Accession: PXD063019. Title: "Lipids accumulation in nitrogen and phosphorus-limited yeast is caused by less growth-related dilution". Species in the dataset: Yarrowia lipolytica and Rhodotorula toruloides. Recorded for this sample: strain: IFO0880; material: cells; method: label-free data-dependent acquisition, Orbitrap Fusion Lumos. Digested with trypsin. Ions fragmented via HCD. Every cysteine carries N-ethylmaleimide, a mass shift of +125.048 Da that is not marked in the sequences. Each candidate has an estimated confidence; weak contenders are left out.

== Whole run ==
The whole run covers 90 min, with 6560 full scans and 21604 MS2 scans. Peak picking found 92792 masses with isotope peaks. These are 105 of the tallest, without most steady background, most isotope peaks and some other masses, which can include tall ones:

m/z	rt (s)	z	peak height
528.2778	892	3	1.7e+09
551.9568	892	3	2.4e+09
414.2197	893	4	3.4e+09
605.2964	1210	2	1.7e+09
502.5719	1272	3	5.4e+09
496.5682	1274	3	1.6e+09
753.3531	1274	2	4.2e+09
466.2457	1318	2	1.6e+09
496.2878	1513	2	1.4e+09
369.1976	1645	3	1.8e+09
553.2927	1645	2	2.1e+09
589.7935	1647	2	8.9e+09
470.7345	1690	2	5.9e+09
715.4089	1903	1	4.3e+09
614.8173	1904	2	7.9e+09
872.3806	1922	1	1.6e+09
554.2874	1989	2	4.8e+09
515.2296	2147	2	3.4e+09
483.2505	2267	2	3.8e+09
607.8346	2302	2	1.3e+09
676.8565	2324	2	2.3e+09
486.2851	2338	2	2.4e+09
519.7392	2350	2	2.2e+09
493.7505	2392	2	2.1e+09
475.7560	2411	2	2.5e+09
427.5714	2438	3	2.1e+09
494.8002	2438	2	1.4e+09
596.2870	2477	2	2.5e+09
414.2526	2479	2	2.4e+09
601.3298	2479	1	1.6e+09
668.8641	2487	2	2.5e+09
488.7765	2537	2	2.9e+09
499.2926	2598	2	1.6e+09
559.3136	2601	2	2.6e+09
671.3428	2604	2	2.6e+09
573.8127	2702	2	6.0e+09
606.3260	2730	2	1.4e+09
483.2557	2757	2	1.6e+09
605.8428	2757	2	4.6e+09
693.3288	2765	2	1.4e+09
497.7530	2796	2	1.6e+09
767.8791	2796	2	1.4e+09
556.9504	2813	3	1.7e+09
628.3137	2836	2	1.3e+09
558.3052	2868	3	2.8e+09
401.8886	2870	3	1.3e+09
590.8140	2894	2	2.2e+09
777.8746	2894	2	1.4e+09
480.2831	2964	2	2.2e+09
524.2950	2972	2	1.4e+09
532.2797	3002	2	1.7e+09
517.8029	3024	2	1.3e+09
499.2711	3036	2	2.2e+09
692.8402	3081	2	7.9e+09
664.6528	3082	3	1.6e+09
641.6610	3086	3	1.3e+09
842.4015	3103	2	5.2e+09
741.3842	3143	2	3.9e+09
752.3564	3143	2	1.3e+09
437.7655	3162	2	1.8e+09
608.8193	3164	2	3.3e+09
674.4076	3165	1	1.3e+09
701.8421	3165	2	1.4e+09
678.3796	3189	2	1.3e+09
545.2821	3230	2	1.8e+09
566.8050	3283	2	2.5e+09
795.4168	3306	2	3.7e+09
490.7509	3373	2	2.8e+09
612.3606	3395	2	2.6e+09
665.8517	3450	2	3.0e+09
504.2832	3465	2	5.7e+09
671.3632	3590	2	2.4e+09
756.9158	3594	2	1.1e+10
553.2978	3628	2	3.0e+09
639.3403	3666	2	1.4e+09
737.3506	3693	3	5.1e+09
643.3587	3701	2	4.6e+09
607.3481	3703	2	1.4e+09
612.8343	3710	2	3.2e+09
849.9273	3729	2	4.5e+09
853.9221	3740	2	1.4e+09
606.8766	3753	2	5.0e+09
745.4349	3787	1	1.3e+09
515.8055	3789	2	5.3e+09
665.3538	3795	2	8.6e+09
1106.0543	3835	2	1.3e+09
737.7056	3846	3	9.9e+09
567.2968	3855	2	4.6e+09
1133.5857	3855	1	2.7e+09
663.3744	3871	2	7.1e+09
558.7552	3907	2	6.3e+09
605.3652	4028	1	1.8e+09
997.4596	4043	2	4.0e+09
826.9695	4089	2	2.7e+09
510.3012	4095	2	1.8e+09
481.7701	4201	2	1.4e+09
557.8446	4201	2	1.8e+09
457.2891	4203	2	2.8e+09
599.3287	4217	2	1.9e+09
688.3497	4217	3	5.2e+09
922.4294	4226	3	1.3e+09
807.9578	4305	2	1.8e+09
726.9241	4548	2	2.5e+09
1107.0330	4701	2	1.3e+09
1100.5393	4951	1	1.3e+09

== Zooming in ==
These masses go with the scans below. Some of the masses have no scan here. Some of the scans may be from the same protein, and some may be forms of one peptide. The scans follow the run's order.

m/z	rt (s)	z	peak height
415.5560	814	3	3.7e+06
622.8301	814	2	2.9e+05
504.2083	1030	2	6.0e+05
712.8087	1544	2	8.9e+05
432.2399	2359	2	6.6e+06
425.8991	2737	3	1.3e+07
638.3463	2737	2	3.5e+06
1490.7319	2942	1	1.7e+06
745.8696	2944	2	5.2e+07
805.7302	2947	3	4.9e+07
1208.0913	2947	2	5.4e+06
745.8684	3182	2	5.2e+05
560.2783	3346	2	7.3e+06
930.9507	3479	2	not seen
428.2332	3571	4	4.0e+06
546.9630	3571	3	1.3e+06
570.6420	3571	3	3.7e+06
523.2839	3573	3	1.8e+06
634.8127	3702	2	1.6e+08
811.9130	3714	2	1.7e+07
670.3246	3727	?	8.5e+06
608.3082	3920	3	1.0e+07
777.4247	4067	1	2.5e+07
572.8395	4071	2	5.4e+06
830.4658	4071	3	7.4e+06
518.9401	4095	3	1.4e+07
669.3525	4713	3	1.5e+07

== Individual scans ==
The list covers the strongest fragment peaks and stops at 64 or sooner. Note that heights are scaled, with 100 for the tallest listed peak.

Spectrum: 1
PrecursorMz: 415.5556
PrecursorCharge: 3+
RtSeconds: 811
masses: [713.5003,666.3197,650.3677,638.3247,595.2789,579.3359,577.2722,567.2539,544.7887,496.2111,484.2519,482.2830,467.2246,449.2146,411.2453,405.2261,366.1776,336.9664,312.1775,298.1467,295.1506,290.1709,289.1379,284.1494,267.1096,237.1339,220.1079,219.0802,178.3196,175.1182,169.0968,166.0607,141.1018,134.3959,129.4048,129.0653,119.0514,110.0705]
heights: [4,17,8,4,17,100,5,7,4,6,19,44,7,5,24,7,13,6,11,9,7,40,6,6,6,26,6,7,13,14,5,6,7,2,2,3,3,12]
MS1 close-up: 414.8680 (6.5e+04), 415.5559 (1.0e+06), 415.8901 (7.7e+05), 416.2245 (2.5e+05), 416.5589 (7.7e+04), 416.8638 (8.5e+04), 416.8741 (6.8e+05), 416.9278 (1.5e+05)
Possible sequences:
  VHETQAPAVHR (99%)
From: Transaldolase (FGENESH: predicted gene_12.96, A0A0K3CNM1)
Fragment matches: 110.0705 (immonium H), 141.1018 (int. AP-CO), 169.0968 (int. AP), 175.1182 (y1+), 237.1339 (b2+), 267.1096 (int. HE), 289.1379 (b5-H2O++), 290.1709 (y5++), 295.1506 (y2-NH3+), 298.1467 (b5++), 312.1775 (y2+), 366.1776 (b3+), 405.2261 (int. PAVH), 411.2453 (y3+), 449.2146 (b4-H2O+), 467.2246 (b4+), 482.2830 (y4+), 496.2111 (int. HETQ), 577.2722 (b5-H2O+), 579.3359 (y5+), 595.2789 (b5+), 638.3247 (a6+), 650.3677 (y6+), 666.3197 (b6+)

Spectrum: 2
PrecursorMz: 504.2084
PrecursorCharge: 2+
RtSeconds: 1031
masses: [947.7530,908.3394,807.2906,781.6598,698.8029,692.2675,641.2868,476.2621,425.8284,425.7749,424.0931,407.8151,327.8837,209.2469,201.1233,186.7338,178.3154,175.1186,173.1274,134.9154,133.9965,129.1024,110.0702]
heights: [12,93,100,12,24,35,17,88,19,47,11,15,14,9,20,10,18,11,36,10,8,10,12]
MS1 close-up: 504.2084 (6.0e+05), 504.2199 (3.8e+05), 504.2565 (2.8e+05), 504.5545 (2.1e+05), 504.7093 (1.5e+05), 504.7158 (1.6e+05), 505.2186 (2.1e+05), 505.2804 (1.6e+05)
Possible sequences:
  VTDCDSSR (85%)
From: Alpha/Beta hydrolase fold (FGENESH: predicted gene_11.33, A0A0K3CR43)
Fragment matches: 173.1274 (a2+), 175.1186 (y1+), 201.1233 (b2+), 692.2675 (y5+), 807.2906 (y6+), 908.3394 (y7+)

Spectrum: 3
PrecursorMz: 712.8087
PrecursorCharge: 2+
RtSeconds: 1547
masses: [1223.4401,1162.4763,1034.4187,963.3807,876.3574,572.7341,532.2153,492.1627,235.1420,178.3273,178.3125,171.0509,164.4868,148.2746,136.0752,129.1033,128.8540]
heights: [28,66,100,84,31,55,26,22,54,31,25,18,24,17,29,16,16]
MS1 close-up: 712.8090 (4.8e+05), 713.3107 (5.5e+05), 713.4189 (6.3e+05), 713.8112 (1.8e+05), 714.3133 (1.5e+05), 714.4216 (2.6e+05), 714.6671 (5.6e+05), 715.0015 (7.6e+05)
Possible sequences:
  VYQASSEQECR (99%)
From: Arf GTPase activating protein (AAT19DRAFT_12444, A0A2T0AG95)
Fragment matches: 136.0752 (immonium Y), 235.1420 (a2+), 532.2153 (y3+), 572.7341 (y9-H2O++), 876.3574 (y6+), 963.3807 (y7+), 1034.4187 (y8+), 1162.4763 (y9+)

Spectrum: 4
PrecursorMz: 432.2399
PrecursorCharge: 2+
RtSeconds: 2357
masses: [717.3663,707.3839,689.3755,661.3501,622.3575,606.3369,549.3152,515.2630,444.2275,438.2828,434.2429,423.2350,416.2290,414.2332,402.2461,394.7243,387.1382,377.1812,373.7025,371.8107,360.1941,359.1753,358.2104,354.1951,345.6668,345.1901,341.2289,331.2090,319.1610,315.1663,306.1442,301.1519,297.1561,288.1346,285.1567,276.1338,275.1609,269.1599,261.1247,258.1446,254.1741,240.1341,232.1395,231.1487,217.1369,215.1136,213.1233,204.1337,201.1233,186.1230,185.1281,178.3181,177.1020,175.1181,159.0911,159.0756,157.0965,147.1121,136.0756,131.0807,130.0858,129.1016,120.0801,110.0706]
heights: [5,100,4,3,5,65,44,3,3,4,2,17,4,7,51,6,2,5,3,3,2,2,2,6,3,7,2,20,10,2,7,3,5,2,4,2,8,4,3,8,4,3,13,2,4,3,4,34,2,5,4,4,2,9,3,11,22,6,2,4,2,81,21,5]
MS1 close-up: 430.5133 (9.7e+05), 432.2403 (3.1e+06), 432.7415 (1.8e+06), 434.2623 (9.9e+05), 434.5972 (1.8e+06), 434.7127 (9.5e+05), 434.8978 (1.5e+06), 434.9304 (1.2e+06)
Possible sequences:
  GVTGFAVGR (98%)
From: Para-aminobenzoate synthase, subunit I (FGENESH: predicted gene_9.356, A0A0K3CHK8)
Fragment matches: 120.0801 (immonium F), 129.1016 (a2+), 131.0807 (int. TG-CO), 157.0965 (b2+), 159.0756 (int. TG), 175.1181 (y1+), 201.1233 (int. VT), 215.1136 (y2-NH3+), 232.1395 (y2+), 240.1341 (b3-H2O+), 258.1446 (b3+), 275.1609 (y5++), 276.1338 (int. GFA), 288.1346 (int. TGF-H2O), 297.1561 (b4-H2O+), 306.1442 (int. TGF), 315.1663 (b4+), 331.2090 (y3+), 345.1901 (y7-H2O++), 354.1951 (y7++), 377.1812 (int. TGFA), 394.7243 (y8-H2O++), 402.2461 (y4+), 423.2350 (prec-H2O++), 444.2275 (b5-H2O+), 515.2630 (b6-H2O+), 549.3152 (y5+), 606.3369 (y6+), 689.3755 (y7-H2O+), 707.3839 (y7+)

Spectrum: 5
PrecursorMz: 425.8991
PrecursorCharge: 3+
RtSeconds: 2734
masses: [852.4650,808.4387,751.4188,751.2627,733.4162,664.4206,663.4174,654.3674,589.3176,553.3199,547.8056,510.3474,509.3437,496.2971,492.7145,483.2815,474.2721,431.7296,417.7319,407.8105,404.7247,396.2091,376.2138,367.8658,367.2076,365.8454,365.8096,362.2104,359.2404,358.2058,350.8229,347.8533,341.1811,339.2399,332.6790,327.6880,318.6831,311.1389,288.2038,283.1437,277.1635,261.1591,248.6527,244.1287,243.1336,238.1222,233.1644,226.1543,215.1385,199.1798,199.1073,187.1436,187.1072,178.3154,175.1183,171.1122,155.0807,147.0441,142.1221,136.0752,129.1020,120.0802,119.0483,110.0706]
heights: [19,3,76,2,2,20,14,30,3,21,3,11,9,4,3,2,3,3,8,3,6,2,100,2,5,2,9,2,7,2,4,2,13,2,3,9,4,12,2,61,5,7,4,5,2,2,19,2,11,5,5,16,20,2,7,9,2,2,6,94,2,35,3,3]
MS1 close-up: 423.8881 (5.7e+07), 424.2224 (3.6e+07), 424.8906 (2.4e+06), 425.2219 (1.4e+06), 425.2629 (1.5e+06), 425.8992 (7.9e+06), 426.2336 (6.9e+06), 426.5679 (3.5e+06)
Possible sequences:
  YFITPTGHALR (99%)
From: RHTO0S10e07316g1_1 (RHTO0S_10e07316g, A0A061B5N6)
Fragment matches: 110.0706 (immonium H), 120.0802 (immonium F), 136.0752 (immonium Y), 171.1122 (int. TP-CO), 175.1183 (y1+), 187.1436 (int. IT-CO), 199.1073 (int. TP), 215.1385 (int. IT), 233.1644 (int. FI-CO), 248.6527 (y4++), 261.1591 (int. FI), 277.1635 (y5++), 283.1437 (a2+), 288.2038 (y2+), 311.1389 (b2+), 318.6831 (y6-H2O++), 327.6880 (y6++), 359.2404 (y3+), 367.2076 (y7-H2O++), 376.2138 (y7++), 417.7319 (y8-H2O++), 474.2721 (y9-H2O++), 483.2815 (y9++), 496.2971 (y4+), 547.8056 (y10-H2O++), 553.3199 (y5+), 654.3674 (y6+), 733.4162 (y7-H2O+), 751.4188 (y7+), 852.4650 (y8+)

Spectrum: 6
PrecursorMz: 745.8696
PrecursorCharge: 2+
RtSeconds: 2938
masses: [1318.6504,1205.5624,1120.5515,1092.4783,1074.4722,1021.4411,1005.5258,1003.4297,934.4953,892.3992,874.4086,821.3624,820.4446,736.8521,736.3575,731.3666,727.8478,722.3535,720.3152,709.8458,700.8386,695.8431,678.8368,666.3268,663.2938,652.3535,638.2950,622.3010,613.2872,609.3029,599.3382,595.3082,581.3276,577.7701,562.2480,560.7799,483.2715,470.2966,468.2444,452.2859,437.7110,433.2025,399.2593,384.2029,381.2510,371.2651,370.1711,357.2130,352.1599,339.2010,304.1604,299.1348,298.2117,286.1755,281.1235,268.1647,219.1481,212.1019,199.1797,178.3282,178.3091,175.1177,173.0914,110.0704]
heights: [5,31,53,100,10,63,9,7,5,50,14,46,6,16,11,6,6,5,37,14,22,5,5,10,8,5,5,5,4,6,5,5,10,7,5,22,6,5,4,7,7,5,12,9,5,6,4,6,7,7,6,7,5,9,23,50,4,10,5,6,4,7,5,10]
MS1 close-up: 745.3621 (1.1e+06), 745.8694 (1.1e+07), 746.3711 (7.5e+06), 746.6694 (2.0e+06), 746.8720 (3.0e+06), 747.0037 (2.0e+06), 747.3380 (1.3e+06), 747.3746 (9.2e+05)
Possible sequences:
  ATLLAEATGTEEER (99%)
From: RHTO0S18e00298g1_1 (RHTO0S_18e00298g, A0A061BES9)
Fragment matches: 173.0914 (b2+), 175.1177 (y1+), 268.1647 (b3-H2O+), 286.1755 (b3+), 298.2117 (int. LLA), 304.1604 (y2+), 371.2651 (a4+), 381.2510 (b4-H2O+), 399.2593 (b4+), 433.2025 (y3+), 452.2859 (b5-H2O+), 470.2966 (b5+), 562.2480 (y4+), 581.3276 (b6-H2O+), 599.3382 (b6+), 663.2938 (y5+), 720.3152 (y6+), 821.3624 (y7+), 892.3992 (y8+), 1003.4297 (y9-H2O+), 1021.4411 (y9+), 1074.4722 (y10-H2O+), 1092.4783 (y10+), 1205.5624 (y11+), 1318.6504 (y12+)

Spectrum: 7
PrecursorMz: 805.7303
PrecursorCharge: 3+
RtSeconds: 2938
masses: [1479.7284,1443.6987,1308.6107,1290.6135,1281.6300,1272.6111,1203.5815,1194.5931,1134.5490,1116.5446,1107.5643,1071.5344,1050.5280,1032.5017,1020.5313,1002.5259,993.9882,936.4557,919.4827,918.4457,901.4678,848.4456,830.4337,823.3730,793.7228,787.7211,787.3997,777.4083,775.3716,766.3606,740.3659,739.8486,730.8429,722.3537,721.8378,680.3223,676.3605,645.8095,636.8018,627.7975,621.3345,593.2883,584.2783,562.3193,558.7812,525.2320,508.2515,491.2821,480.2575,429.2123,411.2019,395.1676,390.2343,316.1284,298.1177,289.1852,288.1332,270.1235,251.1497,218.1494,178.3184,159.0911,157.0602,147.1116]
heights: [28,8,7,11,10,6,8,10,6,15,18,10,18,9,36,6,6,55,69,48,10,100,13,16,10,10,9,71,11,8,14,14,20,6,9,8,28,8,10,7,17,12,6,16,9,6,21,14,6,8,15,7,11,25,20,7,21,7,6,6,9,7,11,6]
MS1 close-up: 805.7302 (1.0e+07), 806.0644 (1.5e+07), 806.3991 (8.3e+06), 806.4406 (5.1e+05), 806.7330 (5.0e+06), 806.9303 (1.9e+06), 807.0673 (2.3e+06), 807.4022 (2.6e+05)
Possible sequences:
  EWIEQHIPTSSSTAATNATTAAK (99%)
From: Alpha/Beta hydrolase fold (FGENESH: predicted gene_11.33, A0A0K3CR43)
Fragment matches: 147.1116 (y1+), 159.0911 (immonium W), 218.1494 (y2+), 251.1497 (int. HI), 288.1332 (a2+), 289.1852 (y3+), 298.1177 (b2-H2O+), 316.1284 (b2+), 390.2343 (y4+), 395.1676 (int. EQH), 411.2019 (b3-H2O+), 429.2123 (b3+), 491.2821 (y5+), 508.2515 (b8-H2O++), 558.7812 (b9-H2O++), 562.3193 (y6+), 645.8095 (b11-H2O++), 676.3605 (y7+), 739.8486 (b13-H2O++), 740.3659 (y16++), 775.3716 (b14-H2O++), 777.4083 (y8+), 823.3730 (b6+), 830.4337 (y9-H2O+), 848.4456 (y9+), 901.4678 (y10-H2O+), 918.4457 (b7-H2O+), 919.4827 (y10+), 936.4557 (b7+), 993.9882 (y20++), 1002.5259 (y11-H2O+), 1020.5313 (y11+), 1050.5280 (y21++), 1107.5643 (y12+), 1116.5446 (b9-H2O+), 1134.5490 (b9+), 1194.5931 (y13+), 1203.5815 (b10-H2O+), 1281.6300 (y14+), 1290.6135 (b11-H2O+), 1308.6107 (b11+), 1479.7284 (y16+)

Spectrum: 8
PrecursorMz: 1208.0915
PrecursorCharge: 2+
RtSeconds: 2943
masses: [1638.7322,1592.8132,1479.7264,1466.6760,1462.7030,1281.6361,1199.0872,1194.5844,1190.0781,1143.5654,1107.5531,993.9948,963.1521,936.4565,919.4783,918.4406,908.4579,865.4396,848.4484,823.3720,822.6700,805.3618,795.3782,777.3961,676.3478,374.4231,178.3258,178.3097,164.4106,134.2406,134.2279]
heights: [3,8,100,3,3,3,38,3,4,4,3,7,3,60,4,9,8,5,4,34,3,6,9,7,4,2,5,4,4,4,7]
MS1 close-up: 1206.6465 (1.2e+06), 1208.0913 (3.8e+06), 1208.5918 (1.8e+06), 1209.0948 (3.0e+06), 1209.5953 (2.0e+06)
Same neutral mass as scan 7, in a different charge state and at about the same time. The peaks in common include scan 7's y8+, y9+, y10+, y12+, y13+, y14+, y16+ and y20++.
Possible sequences:
  EWIEQHIPTSSSTAATNATTAAK (99%)
From: Alpha/Beta hydrolase fold (FGENESH: predicted gene_11.33, A0A0K3CR43)
Fragment matches: 777.3961 (y8+), 795.3782 (a6+), 805.3618 (b6-H2O+), 823.3720 (b6+), 848.4484 (y9+), 865.4396 (y18++), 908.4579 (a7+), 918.4406 (b7-H2O+), 919.4783 (y10+), 936.4565 (b7+), 993.9948 (y20++), 1107.5531 (y12+), 1143.5654 (y22++), 1194.5844 (y13+), 1199.0872 (prec-H2O++), 1281.6361 (y14+), 1462.7030 (y16-NH3+), 1479.7264 (y16+), 1592.8132 (y17+)

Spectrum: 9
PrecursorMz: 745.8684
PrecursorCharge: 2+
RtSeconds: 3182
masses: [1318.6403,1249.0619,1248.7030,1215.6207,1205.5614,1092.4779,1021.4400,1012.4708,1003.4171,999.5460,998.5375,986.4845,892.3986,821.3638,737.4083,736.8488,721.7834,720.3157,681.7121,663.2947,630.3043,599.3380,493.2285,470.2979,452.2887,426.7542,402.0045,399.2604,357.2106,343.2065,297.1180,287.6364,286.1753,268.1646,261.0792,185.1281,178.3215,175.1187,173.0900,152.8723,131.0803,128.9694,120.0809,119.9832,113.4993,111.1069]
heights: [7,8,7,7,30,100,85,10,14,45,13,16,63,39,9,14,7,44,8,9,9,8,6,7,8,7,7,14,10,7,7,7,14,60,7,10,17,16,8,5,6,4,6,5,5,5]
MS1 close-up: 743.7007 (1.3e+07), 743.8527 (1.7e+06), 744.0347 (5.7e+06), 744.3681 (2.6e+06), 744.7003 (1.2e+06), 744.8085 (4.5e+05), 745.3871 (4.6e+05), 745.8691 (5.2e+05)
The same precursor as scan 6, but 4 min later. Recurring here: that scan's y5+, y6+, y7+, y8+, y9+, y10+, y11+ and y12+.
Possible sequences:
  ATLLAEATGTEEER (99%)
From: RHTO0S18e00298g1_1 (RHTO0S_18e00298g, A0A061BES9)
Fragment matches: 173.0900 (b2+), 175.1187 (y1+), 185.1281 (int. LA), 268.1646 (b3-H2O+), 286.1753 (b3+), 399.2604 (b4+), 452.2887 (b5-H2O+), 470.2979 (b5+), 599.3380 (b6+), 663.2947 (y5+), 720.3157 (y6+), 821.3638 (y7+), 892.3986 (y8+), 1021.4400 (y9+), 1092.4779 (y10+), 1205.5614 (y11+), 1318.6403 (y12+)

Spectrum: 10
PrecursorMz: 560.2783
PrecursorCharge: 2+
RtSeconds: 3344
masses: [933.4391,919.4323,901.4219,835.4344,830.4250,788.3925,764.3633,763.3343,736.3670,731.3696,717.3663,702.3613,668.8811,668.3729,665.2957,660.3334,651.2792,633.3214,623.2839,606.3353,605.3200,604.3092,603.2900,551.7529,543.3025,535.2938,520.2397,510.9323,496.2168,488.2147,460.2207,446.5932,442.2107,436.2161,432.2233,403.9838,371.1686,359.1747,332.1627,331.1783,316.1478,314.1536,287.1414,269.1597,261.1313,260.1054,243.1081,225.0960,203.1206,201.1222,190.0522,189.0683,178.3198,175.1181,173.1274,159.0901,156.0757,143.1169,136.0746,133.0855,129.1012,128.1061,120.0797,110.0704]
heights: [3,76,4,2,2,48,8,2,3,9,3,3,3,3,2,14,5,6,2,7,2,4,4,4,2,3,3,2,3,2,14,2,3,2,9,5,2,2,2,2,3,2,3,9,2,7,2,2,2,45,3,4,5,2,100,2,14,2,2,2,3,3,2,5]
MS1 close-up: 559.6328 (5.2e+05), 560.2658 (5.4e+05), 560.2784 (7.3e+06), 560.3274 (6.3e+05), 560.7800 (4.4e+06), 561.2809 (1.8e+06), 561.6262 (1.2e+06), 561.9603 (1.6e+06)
Possible sequences:
  TVMGAVEYLH (99%)
From: RHTO0S18e00298g1_1 (RHTO0S_18e00298g, A0A061BES9)
Fragment matches: 110.0704 (immonium H), 136.0746 (immonium Y), 156.0757 (y1+), 173.1274 (a2+), 189.0683 (int. MG), 201.1222 (b2+), 260.1054 (int. MGA), 269.1597 (y2+), 314.1536 (b3-H2O+), 332.1627 (b3+), 359.1747 (int. VMGA), 432.2233 (y3+), 442.2107 (b5-H2O+), 460.2207 (b5+), 660.3334 (y5+), 731.3696 (y6+), 788.3925 (y7+), 901.4219 (y8-H2O+), 919.4323 (y8+)

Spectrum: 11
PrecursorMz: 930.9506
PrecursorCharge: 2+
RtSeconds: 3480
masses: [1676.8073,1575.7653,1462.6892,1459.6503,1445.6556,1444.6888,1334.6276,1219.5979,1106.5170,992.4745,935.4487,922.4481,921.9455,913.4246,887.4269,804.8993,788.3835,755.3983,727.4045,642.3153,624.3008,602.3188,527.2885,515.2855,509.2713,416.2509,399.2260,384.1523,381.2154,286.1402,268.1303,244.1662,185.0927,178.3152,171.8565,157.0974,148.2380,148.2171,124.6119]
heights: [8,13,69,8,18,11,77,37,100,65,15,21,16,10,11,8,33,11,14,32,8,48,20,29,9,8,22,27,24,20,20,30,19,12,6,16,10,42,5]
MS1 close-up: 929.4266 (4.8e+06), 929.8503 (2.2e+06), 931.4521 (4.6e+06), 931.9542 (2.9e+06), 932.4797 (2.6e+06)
Possible sequences:
  SPTLQDINGFADSPSSPK (99%)
From: Arf GTPase activating protein (AAT19DRAFT_12444, A0A2T0AG95)
Fragment matches: 157.0974 (a2+), 185.0927 (b2+), 244.1662 (y2+), 268.1303 (b3-H2O+), 286.1402 (b3+), 381.2154 (b4-H2O+), 399.2260 (b4+), 509.2713 (b5-H2O+), 515.2855 (y5+), 527.2885 (b5+), 602.3188 (y6+), 624.3008 (b6-H2O+), 642.3153 (b6+), 727.4045 (a7+), 755.3983 (b7+), 788.3835 (y8+), 921.9455 (prec-H2O++), 922.4481 (prec-NH3++), 935.4487 (y9+), 992.4745 (y10+), 1106.5170 (y11+), 1219.5979 (y12+), 1334.6276 (y13+), 1444.6888 (y14-H2O+), 1445.6556 (y14-NH3+), 1462.6892 (y14+), 1575.7653 (y15+), 1676.8073 (y16+)

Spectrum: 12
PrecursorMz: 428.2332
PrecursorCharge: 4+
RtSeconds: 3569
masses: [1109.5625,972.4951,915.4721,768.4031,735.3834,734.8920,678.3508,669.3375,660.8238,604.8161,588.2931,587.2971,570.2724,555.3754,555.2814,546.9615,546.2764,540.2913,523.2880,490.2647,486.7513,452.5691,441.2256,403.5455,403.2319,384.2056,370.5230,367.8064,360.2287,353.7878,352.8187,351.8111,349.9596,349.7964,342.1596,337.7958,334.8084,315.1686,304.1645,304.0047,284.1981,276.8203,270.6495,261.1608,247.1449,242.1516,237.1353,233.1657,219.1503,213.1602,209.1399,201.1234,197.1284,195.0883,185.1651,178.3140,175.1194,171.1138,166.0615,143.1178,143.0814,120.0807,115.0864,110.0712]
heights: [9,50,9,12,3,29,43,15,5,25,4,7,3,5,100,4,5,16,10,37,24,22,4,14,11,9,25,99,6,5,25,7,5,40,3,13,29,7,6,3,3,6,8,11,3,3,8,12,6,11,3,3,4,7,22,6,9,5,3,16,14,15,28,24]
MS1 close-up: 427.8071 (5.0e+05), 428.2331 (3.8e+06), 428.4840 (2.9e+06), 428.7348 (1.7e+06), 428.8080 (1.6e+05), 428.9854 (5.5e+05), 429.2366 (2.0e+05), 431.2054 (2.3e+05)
Possible sequences:
  AAVLFVHGFVEHVER (99%)
From: Alpha/Beta hydrolase fold (FGENESH: predicted gene_11.33, A0A0K3CR43)
Fragment matches: 110.0712 (immonium H), 115.0864 (a2+), 120.0807 (immonium F), 143.0814 (b2+), 143.1178 (int. AV-CO), 171.1138 (int. AV), 175.1194 (y1+), 185.1651 (int. VL-CO), 195.0883 (int. HG), 209.1399 (int. VH-CO), 213.1602 (int. VL), 219.1503 (int. FV-CO), 233.1657 (int. LF-CO), 237.1353 (int. VH), 242.1516 (b3+), 247.1449 (int. FV), 261.1608 (int. LF), 270.6495 (y4++), 284.1981 (int. AVL), 304.1645 (y2+), 342.1596 (int. HGF), 360.2287 (int. VLF), 370.5230 (y9+++), 384.2056 (int. FVH), 403.2319 (y3+), 403.5455 (y10+++), 441.2256 (int. FVHG), 452.5691 (y11+++), 486.7513 (y8++), 490.2647 (y12+++), 523.2880 (y13+++), 540.2913 (y4+), 546.2764 (y9-H2O++), 546.9615 (y14+++), 555.2814 (y9++), 604.8161 (y10++), 669.3375 (y5+), 678.3508 (y11++), 734.8920 (y12++), 768.4031 (y6+), 915.4721 (y7+), 972.4951 (y8+), 1109.5625 (y9+)

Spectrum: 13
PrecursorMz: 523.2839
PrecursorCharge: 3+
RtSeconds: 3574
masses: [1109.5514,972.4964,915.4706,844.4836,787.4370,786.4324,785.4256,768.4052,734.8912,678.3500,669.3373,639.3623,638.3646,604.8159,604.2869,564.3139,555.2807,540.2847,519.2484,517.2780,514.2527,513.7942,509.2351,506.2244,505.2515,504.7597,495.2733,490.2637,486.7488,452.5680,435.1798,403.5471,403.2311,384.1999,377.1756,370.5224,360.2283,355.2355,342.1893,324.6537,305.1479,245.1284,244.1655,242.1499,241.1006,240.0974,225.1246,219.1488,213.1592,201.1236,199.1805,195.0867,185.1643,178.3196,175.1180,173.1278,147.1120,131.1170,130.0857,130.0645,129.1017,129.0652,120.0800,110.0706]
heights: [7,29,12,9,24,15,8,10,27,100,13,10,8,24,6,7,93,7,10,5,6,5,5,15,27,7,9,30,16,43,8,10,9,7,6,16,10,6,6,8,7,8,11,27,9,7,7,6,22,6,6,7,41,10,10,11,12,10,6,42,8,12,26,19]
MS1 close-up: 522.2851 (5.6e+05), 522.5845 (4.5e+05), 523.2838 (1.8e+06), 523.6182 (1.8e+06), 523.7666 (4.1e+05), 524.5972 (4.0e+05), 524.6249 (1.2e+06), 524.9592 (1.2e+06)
Against scan 12, this peptide measures about 142.07 Da lighter. The two peak together, so the shorter may have broken off the longer in the ion source. Recurring here: that scan's y9+, y9++, y10++, y10+++, y11++, y11+++, y12++ and y12+++.
Possible sequences:
  VLFVHGFVEHVER (99%)
From: Alpha/Beta hydrolase fold (FGENESH: predicted gene_11.33, A0A0K3CR43)
Fragment matches: 110.0706 (immonium H), 120.0800 (immonium F), 175.1180 (y1+), 185.1643 (a2+), 195.0867 (int. HG), 213.1592 (b2+), 360.2283 (b3+), 403.2311 (y3+), 403.5471 (y10+++), 452.5680 (y11+++), 486.7488 (y8++), 490.2637 (y12+++), 517.2780 (prec-H2O+++), 540.2847 (y4+), 555.2807 (y9++), 604.8159 (y10++), 669.3373 (y5+), 678.3500 (y11++), 734.8912 (y12++), 768.4052 (y6+), 915.4706 (y7+), 972.4964 (y8+), 1109.5514 (y9+)

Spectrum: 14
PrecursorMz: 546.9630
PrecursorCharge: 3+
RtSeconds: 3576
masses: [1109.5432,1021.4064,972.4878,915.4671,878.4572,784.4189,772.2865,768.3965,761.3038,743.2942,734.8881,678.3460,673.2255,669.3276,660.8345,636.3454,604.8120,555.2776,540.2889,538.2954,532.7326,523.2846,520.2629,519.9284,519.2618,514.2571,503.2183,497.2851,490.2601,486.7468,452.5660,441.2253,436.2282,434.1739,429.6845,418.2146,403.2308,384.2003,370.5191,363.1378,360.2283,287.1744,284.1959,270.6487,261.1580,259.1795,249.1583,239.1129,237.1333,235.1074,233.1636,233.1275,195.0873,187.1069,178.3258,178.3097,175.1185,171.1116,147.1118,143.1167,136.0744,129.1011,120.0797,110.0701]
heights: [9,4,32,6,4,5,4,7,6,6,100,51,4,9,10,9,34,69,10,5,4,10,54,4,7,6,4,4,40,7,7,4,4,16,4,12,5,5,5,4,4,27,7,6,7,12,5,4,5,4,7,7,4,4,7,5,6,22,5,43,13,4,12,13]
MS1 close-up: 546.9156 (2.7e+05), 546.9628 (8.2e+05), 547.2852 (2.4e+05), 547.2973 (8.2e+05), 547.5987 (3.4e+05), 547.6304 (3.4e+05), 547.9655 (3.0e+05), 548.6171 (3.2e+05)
Relative to scan 12, this peptide measures about 71.04 Da lighter. The two peak together, so the shorter may have broken off the longer in the ion source. Recurring here: that scan's y9+, y9++, y10++, y11++, y11+++, y12++, y12+++ and y13+++. Moved by the same mass: that scan's b3+ to 171.1116 (b2+ here).
Possible sequences:
  AVLFVHGFVEHVER (99%)
From: Alpha/Beta hydrolase fold (FGENESH: predicted gene_11.33, A0A0K3CR43)
Fragment matches: 110.0701 (immonium H), 120.0797 (immonium F), 143.1167 (a2+), 171.1116 (b2+), 175.1185 (y1+), 195.0873 (int. HG), 233.1636 (int. LF-CO), 237.1333 (int. VH), 261.1580 (int. LF), 270.6487 (y4++), 284.1959 (b3+), 360.2283 (int. VLF), 384.2003 (int. FVH), 403.2308 (y3+), 441.2253 (int. FVHG), 452.5660 (y11+++), 486.7468 (y8++), 490.2601 (y12+++), 497.2851 (int. LFVH), 523.2846 (y13+++), 540.2889 (y4+), 555.2776 (y9++), 604.8120 (y10++), 669.3276 (y5+), 678.3460 (y11++), 734.8881 (y12++), 768.3965 (y6+), 784.4189 (y13++), 915.4671 (y7+), 972.4878 (y8+), 1109.5432 (y9+)

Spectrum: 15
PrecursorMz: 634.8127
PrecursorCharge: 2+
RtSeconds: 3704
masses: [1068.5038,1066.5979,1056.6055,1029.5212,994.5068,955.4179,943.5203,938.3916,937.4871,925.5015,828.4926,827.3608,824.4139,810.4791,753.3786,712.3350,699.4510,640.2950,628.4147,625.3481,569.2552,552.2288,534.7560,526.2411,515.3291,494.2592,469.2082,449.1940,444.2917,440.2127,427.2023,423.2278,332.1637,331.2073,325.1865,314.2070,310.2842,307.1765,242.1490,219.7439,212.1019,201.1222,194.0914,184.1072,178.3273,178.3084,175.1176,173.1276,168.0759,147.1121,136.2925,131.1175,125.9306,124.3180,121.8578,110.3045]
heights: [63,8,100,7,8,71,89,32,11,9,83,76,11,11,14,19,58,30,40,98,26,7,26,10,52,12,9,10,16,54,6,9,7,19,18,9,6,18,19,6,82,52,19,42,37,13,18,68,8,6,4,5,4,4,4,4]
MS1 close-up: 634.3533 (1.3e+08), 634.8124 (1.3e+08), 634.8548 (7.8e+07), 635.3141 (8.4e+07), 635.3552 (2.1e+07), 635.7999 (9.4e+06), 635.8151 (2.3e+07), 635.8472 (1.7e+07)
Possible sequences:
  SLLQDSMAFEK (99%)
From: Transaldolase (FGENESH: predicted gene_12.96, A0A0K3CNM1)
Fragment matches: 147.1121 (y1+), 173.1276 (a2+), 201.1222 (b2+), 314.2070 (b3+), 423.2278 (y3+), 469.2082 (y8-H2O++), 494.2592 (y4+), 526.2411 (y9-NH3++), 534.7560 (y9++), 712.3350 (y6+), 827.3608 (y7+), 938.3916 (y8-NH3+), 955.4179 (y8+), 1068.5038 (y9+)

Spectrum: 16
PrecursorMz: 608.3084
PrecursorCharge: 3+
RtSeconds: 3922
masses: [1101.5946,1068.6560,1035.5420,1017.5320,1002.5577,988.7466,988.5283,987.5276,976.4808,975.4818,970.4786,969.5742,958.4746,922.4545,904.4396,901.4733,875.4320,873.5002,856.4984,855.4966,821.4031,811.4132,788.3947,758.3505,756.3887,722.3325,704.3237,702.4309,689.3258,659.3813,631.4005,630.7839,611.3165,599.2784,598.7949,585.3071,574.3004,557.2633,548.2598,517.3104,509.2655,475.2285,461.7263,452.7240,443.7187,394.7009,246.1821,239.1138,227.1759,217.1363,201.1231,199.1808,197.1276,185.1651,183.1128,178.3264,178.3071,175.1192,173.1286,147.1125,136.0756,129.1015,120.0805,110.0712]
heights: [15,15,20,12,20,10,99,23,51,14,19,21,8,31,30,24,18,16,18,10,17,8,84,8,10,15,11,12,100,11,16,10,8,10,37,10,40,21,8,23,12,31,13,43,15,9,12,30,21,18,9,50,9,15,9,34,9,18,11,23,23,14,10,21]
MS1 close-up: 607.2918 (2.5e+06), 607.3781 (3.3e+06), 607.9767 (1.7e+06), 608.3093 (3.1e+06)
Possible sequences: none found

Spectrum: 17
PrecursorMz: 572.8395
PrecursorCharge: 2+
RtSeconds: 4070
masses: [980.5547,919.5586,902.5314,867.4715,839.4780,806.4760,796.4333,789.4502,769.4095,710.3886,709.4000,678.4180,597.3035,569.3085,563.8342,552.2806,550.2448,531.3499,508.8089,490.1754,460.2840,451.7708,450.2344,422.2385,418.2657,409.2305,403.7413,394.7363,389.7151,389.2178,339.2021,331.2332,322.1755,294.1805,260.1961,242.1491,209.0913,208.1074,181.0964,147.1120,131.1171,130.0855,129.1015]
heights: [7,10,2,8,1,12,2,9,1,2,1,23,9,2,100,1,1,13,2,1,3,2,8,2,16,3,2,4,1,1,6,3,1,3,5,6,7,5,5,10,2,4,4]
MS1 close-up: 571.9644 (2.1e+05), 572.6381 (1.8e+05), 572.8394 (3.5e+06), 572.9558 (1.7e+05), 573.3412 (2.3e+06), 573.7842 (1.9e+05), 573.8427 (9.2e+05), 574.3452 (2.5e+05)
Possible sequences:
  QPIQFISALK (99%)
From: Transaldolase (FGENESH: predicted gene_12.96, A0A0K3CNM1)
Fragment matches: 129.1015 (y1-H2O+), 130.0855 (y1-NH3+), 147.1120 (y1+), 208.1074 (b2-H2O+), 209.0913 (b2-NH3+), 242.1491 (int. IQ), 260.1961 (y2+), 322.1755 (b3-NH3+), 331.2332 (y3+), 339.2021 (b3+), 389.2178 (int. IQF), 394.7363 (y7-H2O++), 403.7413 (y7++), 418.2657 (y4+), 450.2344 (b4-NH3+), 451.7708 (y8-NH3++), 460.2840 (y8++), 508.8089 (y9++), 531.3499 (y5+), 563.8342 (prec-H2O++), 597.3035 (b5-NH3+), 678.4180 (y6+), 709.4000 (b6-H2O+), 710.3886 (b6-NH3+), 789.4502 (y7-NH3+), 796.4333 (b7-H2O+), 806.4760 (y7+), 867.4715 (b8-H2O+), 902.5314 (y8-NH3+), 919.5586 (y8+), 980.5547 (b9-H2O+)

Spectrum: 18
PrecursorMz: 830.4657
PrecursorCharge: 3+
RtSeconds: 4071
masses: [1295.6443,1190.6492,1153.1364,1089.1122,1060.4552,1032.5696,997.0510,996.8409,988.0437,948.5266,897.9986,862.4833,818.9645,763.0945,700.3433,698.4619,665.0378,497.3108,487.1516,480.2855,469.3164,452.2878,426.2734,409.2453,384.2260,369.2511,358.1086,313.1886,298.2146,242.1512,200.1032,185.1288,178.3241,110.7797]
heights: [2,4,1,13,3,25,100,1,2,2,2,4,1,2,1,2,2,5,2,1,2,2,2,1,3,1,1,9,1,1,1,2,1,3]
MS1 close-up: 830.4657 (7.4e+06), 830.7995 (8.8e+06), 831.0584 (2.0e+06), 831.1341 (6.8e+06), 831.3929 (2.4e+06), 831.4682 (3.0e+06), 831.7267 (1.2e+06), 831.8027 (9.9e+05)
Possible sequences:
  LAQLAPTASATAQAQRPDLLPSLR (90%)
From: RHTO0S18e00298g1_1 (RHTO0S_18e00298g, A0A061BES9)
Fragment matches: 185.1288 (b2+), 200.1032 (int. AQ), 242.1512 (int. QL), 313.1886 (b3+), 384.2260 (int. AQLA), 409.2453 (b4-NH3+), 426.2734 (b4+), 469.3164 (a5+), 480.2855 (b5-NH3+), 497.3108 (b5+), 698.4619 (y6+), 818.9645 (y15++), 862.4833 (y16++), 897.9986 (y17++), 948.5266 (y18++), 988.0437 (y19-H2O++), 997.0510 (y19++), 1032.5696 (y20++), 1089.1122 (y21++), 1153.1364 (y22++)

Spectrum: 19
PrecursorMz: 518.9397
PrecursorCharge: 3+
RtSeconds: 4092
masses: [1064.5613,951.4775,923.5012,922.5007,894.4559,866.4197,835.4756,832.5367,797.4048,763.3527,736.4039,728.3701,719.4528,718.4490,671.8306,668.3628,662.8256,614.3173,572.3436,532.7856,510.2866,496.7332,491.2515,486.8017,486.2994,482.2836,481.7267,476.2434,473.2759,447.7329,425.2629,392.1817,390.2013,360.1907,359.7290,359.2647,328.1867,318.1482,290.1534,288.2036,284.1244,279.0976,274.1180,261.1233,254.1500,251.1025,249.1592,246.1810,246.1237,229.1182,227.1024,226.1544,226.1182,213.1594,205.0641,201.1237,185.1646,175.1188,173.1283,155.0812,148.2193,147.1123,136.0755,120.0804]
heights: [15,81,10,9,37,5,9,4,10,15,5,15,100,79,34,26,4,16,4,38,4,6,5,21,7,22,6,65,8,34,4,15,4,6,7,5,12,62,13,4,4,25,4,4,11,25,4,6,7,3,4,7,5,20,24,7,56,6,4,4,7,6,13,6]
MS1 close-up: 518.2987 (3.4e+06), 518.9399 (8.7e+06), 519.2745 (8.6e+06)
Possible sequences:
  VLDYLGPEWGHLR (99%)
From: Transaldolase (FGENESH: predicted gene_12.96, A0A0K3CNM1)
Fragment matches: 136.0755 (immonium Y), 155.0812 (int. GP), 175.1188 (y1+), 185.1646 (a2+), 201.1237 (int. LD-CO), 213.1594 (b2+), 227.1024 (int. PE), 229.1182 (int. LD), 251.1025 (int. DY-CO), 279.0976 (int. DY), 284.1244 (int. GPE), 288.2036 (y2+), 328.1867 (b3+), 390.2013 (y6-H2O++), 392.1817 (int. LDY), 425.2629 (y3+), 447.7329 (y7++), 476.2434 (y8++), 482.2836 (y4+), 491.2515 (b4+), 532.7856 (y9++), 614.3173 (y10++), 662.8256 (y11-H2O++), 668.3628 (y5+), 671.8306 (y11++), 728.3701 (y12++), 797.4048 (y6+), 894.4559 (y7+), 951.4775 (y8+), 1064.5613 (y9+)

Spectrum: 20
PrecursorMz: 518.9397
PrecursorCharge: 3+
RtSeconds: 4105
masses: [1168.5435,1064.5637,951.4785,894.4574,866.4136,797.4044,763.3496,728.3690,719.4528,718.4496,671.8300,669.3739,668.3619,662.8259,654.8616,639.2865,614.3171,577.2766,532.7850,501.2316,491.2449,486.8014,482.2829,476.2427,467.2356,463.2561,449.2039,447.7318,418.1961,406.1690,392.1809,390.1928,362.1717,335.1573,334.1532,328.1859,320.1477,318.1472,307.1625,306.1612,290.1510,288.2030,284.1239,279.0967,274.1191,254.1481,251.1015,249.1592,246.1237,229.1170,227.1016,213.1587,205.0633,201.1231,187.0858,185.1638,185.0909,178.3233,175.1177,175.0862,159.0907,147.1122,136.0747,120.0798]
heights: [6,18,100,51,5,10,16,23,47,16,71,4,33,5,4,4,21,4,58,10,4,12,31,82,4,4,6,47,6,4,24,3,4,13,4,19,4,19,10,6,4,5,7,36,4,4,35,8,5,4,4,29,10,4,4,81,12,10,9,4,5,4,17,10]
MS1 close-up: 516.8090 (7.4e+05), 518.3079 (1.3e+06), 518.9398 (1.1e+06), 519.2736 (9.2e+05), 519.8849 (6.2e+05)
The same precursor as scan 19 and at about the same time. Recurring here: that scan's y7++, y8+, y8++, y9+, y9++, y10++, y11++ and y12++.
Possible sequences:
  VLDYLGPEWGHLR (99%)
From: Transaldolase (FGENESH: predicted gene_12.96, A0A0K3CNM1)
Fragment matches: 136.0747 (immonium Y), 159.0907 (immonium W), 175.1177 (y1+), 185.1638 (a2+), 201.1231 (int. LD-CO), 213.1587 (b2+), 227.1016 (int. PE), 229.1170 (int. LD), 251.1015 (int. DY-CO), 279.0967 (int. DY), 284.1239 (int. GPE), 288.2030 (y2+), 328.1859 (b3+), 392.1809 (int. LDY), 447.7318 (y7++), 449.2039 (int. DYLG), 463.2561 (a4+), 467.2356 (y8-H2O++), 476.2427 (y8++), 482.2829 (y4+), 491.2449 (b4+), 532.7850 (y9++), 614.3171 (y10++), 662.8259 (y11-H2O++), 668.3619 (y5+), 671.8300 (y11++), 728.3690 (y12++), 797.4044 (y6+), 894.4574 (y7+), 951.4785 (y8+), 1064.5637 (y9+)

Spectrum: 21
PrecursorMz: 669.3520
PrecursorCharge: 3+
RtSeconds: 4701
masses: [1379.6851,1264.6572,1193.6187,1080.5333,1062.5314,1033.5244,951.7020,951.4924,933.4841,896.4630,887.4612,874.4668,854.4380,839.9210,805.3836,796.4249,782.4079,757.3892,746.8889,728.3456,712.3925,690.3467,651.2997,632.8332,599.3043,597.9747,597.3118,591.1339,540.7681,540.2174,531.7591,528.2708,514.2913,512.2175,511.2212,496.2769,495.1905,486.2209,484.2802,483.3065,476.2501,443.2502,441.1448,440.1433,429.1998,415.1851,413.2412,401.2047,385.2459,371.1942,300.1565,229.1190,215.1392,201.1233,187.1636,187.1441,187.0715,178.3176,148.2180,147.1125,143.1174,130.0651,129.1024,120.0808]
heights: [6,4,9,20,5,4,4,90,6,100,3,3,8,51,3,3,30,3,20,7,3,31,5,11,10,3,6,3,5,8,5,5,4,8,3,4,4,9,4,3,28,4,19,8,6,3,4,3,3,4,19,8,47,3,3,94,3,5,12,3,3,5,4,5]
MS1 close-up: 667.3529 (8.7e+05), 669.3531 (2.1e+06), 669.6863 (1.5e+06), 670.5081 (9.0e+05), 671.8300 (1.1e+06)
Possible sequences: unassigned

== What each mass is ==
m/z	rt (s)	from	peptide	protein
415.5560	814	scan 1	VHETQAPAVHR	Transaldolase (A0A0K3CNM1)
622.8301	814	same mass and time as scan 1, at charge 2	VHETQAPAVHR	Transaldolase (A0A0K3CNM1)
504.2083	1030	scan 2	VTDCDSSR	Alpha/Beta hydrolase fold (A0A0K3CR43)
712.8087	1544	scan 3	VYQASSEQECR	Arf GTPase activating protein (A0A2T0AG95)
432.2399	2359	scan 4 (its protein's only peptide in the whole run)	GVTGFAVGR	Para-aminobenzoate synthase, subunit I (A0A0K3CHK8) (rests on one peptide)
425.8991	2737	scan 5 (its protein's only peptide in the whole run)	YFITPTGHALR	RHTO0S10e07316g1_1 (A0A061B5N6) (rests on one peptide)
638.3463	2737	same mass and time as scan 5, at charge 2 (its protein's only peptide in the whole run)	YFITPTGHALR	RHTO0S10e07316g1_1 (A0A061B5N6) (rests on one peptide)
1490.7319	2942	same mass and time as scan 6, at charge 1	ATLLAEATGTEEER	RHTO0S18e00298g1_1 (A0A061BES9)
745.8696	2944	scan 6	ATLLAEATGTEEER	RHTO0S18e00298g1_1 (A0A061BES9)
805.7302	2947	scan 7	EWIEQHIPTSSSTAATNATTAAK	Alpha/Beta hydrolase fold (A0A0K3CR43)
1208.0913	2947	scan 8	EWIEQHIPTSSSTAATNATTAAK	Alpha/Beta hydrolase fold (A0A0K3CR43)
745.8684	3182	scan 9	ATLLAEATGTEEER	RHTO0S18e00298g1_1 (A0A061BES9)
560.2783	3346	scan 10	TVMGAVEYLH	RHTO0S18e00298g1_1 (A0A061BES9)
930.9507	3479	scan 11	SPTLQDINGFADSPSSPK	Arf GTPase activating protein (A0A2T0AG95)
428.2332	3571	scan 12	AAVLFVHGFVEHVER	Alpha/Beta hydrolase fold (A0A0K3CR43)
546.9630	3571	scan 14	AVLFVHGFVEHVER	Alpha/Beta hydrolase fold (A0A0K3CR43)
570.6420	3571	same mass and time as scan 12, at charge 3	AAVLFVHGFVEHVER	Alpha/Beta hydrolase fold (A0A0K3CR43)
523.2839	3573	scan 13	VLFVHGFVEHVER	Alpha/Beta hydrolase fold (A0A0K3CR43)
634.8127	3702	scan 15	SLLQDSMAFEK	Transaldolase (A0A0K3CNM1)
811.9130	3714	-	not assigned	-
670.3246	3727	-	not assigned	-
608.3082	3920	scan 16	not assigned	-
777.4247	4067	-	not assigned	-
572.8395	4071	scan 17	QPIQFISALK	Transaldolase (A0A0K3CNM1)
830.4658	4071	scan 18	LAQLAPTASATAQAQRPDLLPSLR	RHTO0S18e00298g1_1 (A0A061BES9)
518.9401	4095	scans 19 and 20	VLDYLGPEWGHLR	Transaldolase (A0A0K3CNM1)
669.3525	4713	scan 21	not assigned	-

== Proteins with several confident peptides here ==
- Scans 1, 15, 17, 19 and 20: 4 peptides of Transaldolase (FGENESH: predicted gene_12.96, A0A0K3CNM1). These scans cover residues 542-554, 575-585, 758-767 and 1311-1321 of its 1345 residues.
- Scans 2, 7, 8, 12, 13 and 14: 5 peptides of Alpha/Beta hydrolase fold (FGENESH: predicted gene_11.33, A0A0K3CR43). These scans cover residues 29-43, 240-247 and 290-312 of its 369 residues.
- Scans 3 and 11: 2 peptides of Arf GTPase activating protein (AAT19DRAFT_12444, A0A2T0AG95). These scans cover residues 521-531 and 565-582 of its 907 residues.
- Scans 6, 9, 10 and 18: 3 peptides of RHTO0S18e00298g1_1 (RHTO0S_18e00298g, A0A061BES9). These scans cover residues 115-124, 270-293 and 324-337 of its 366 residues.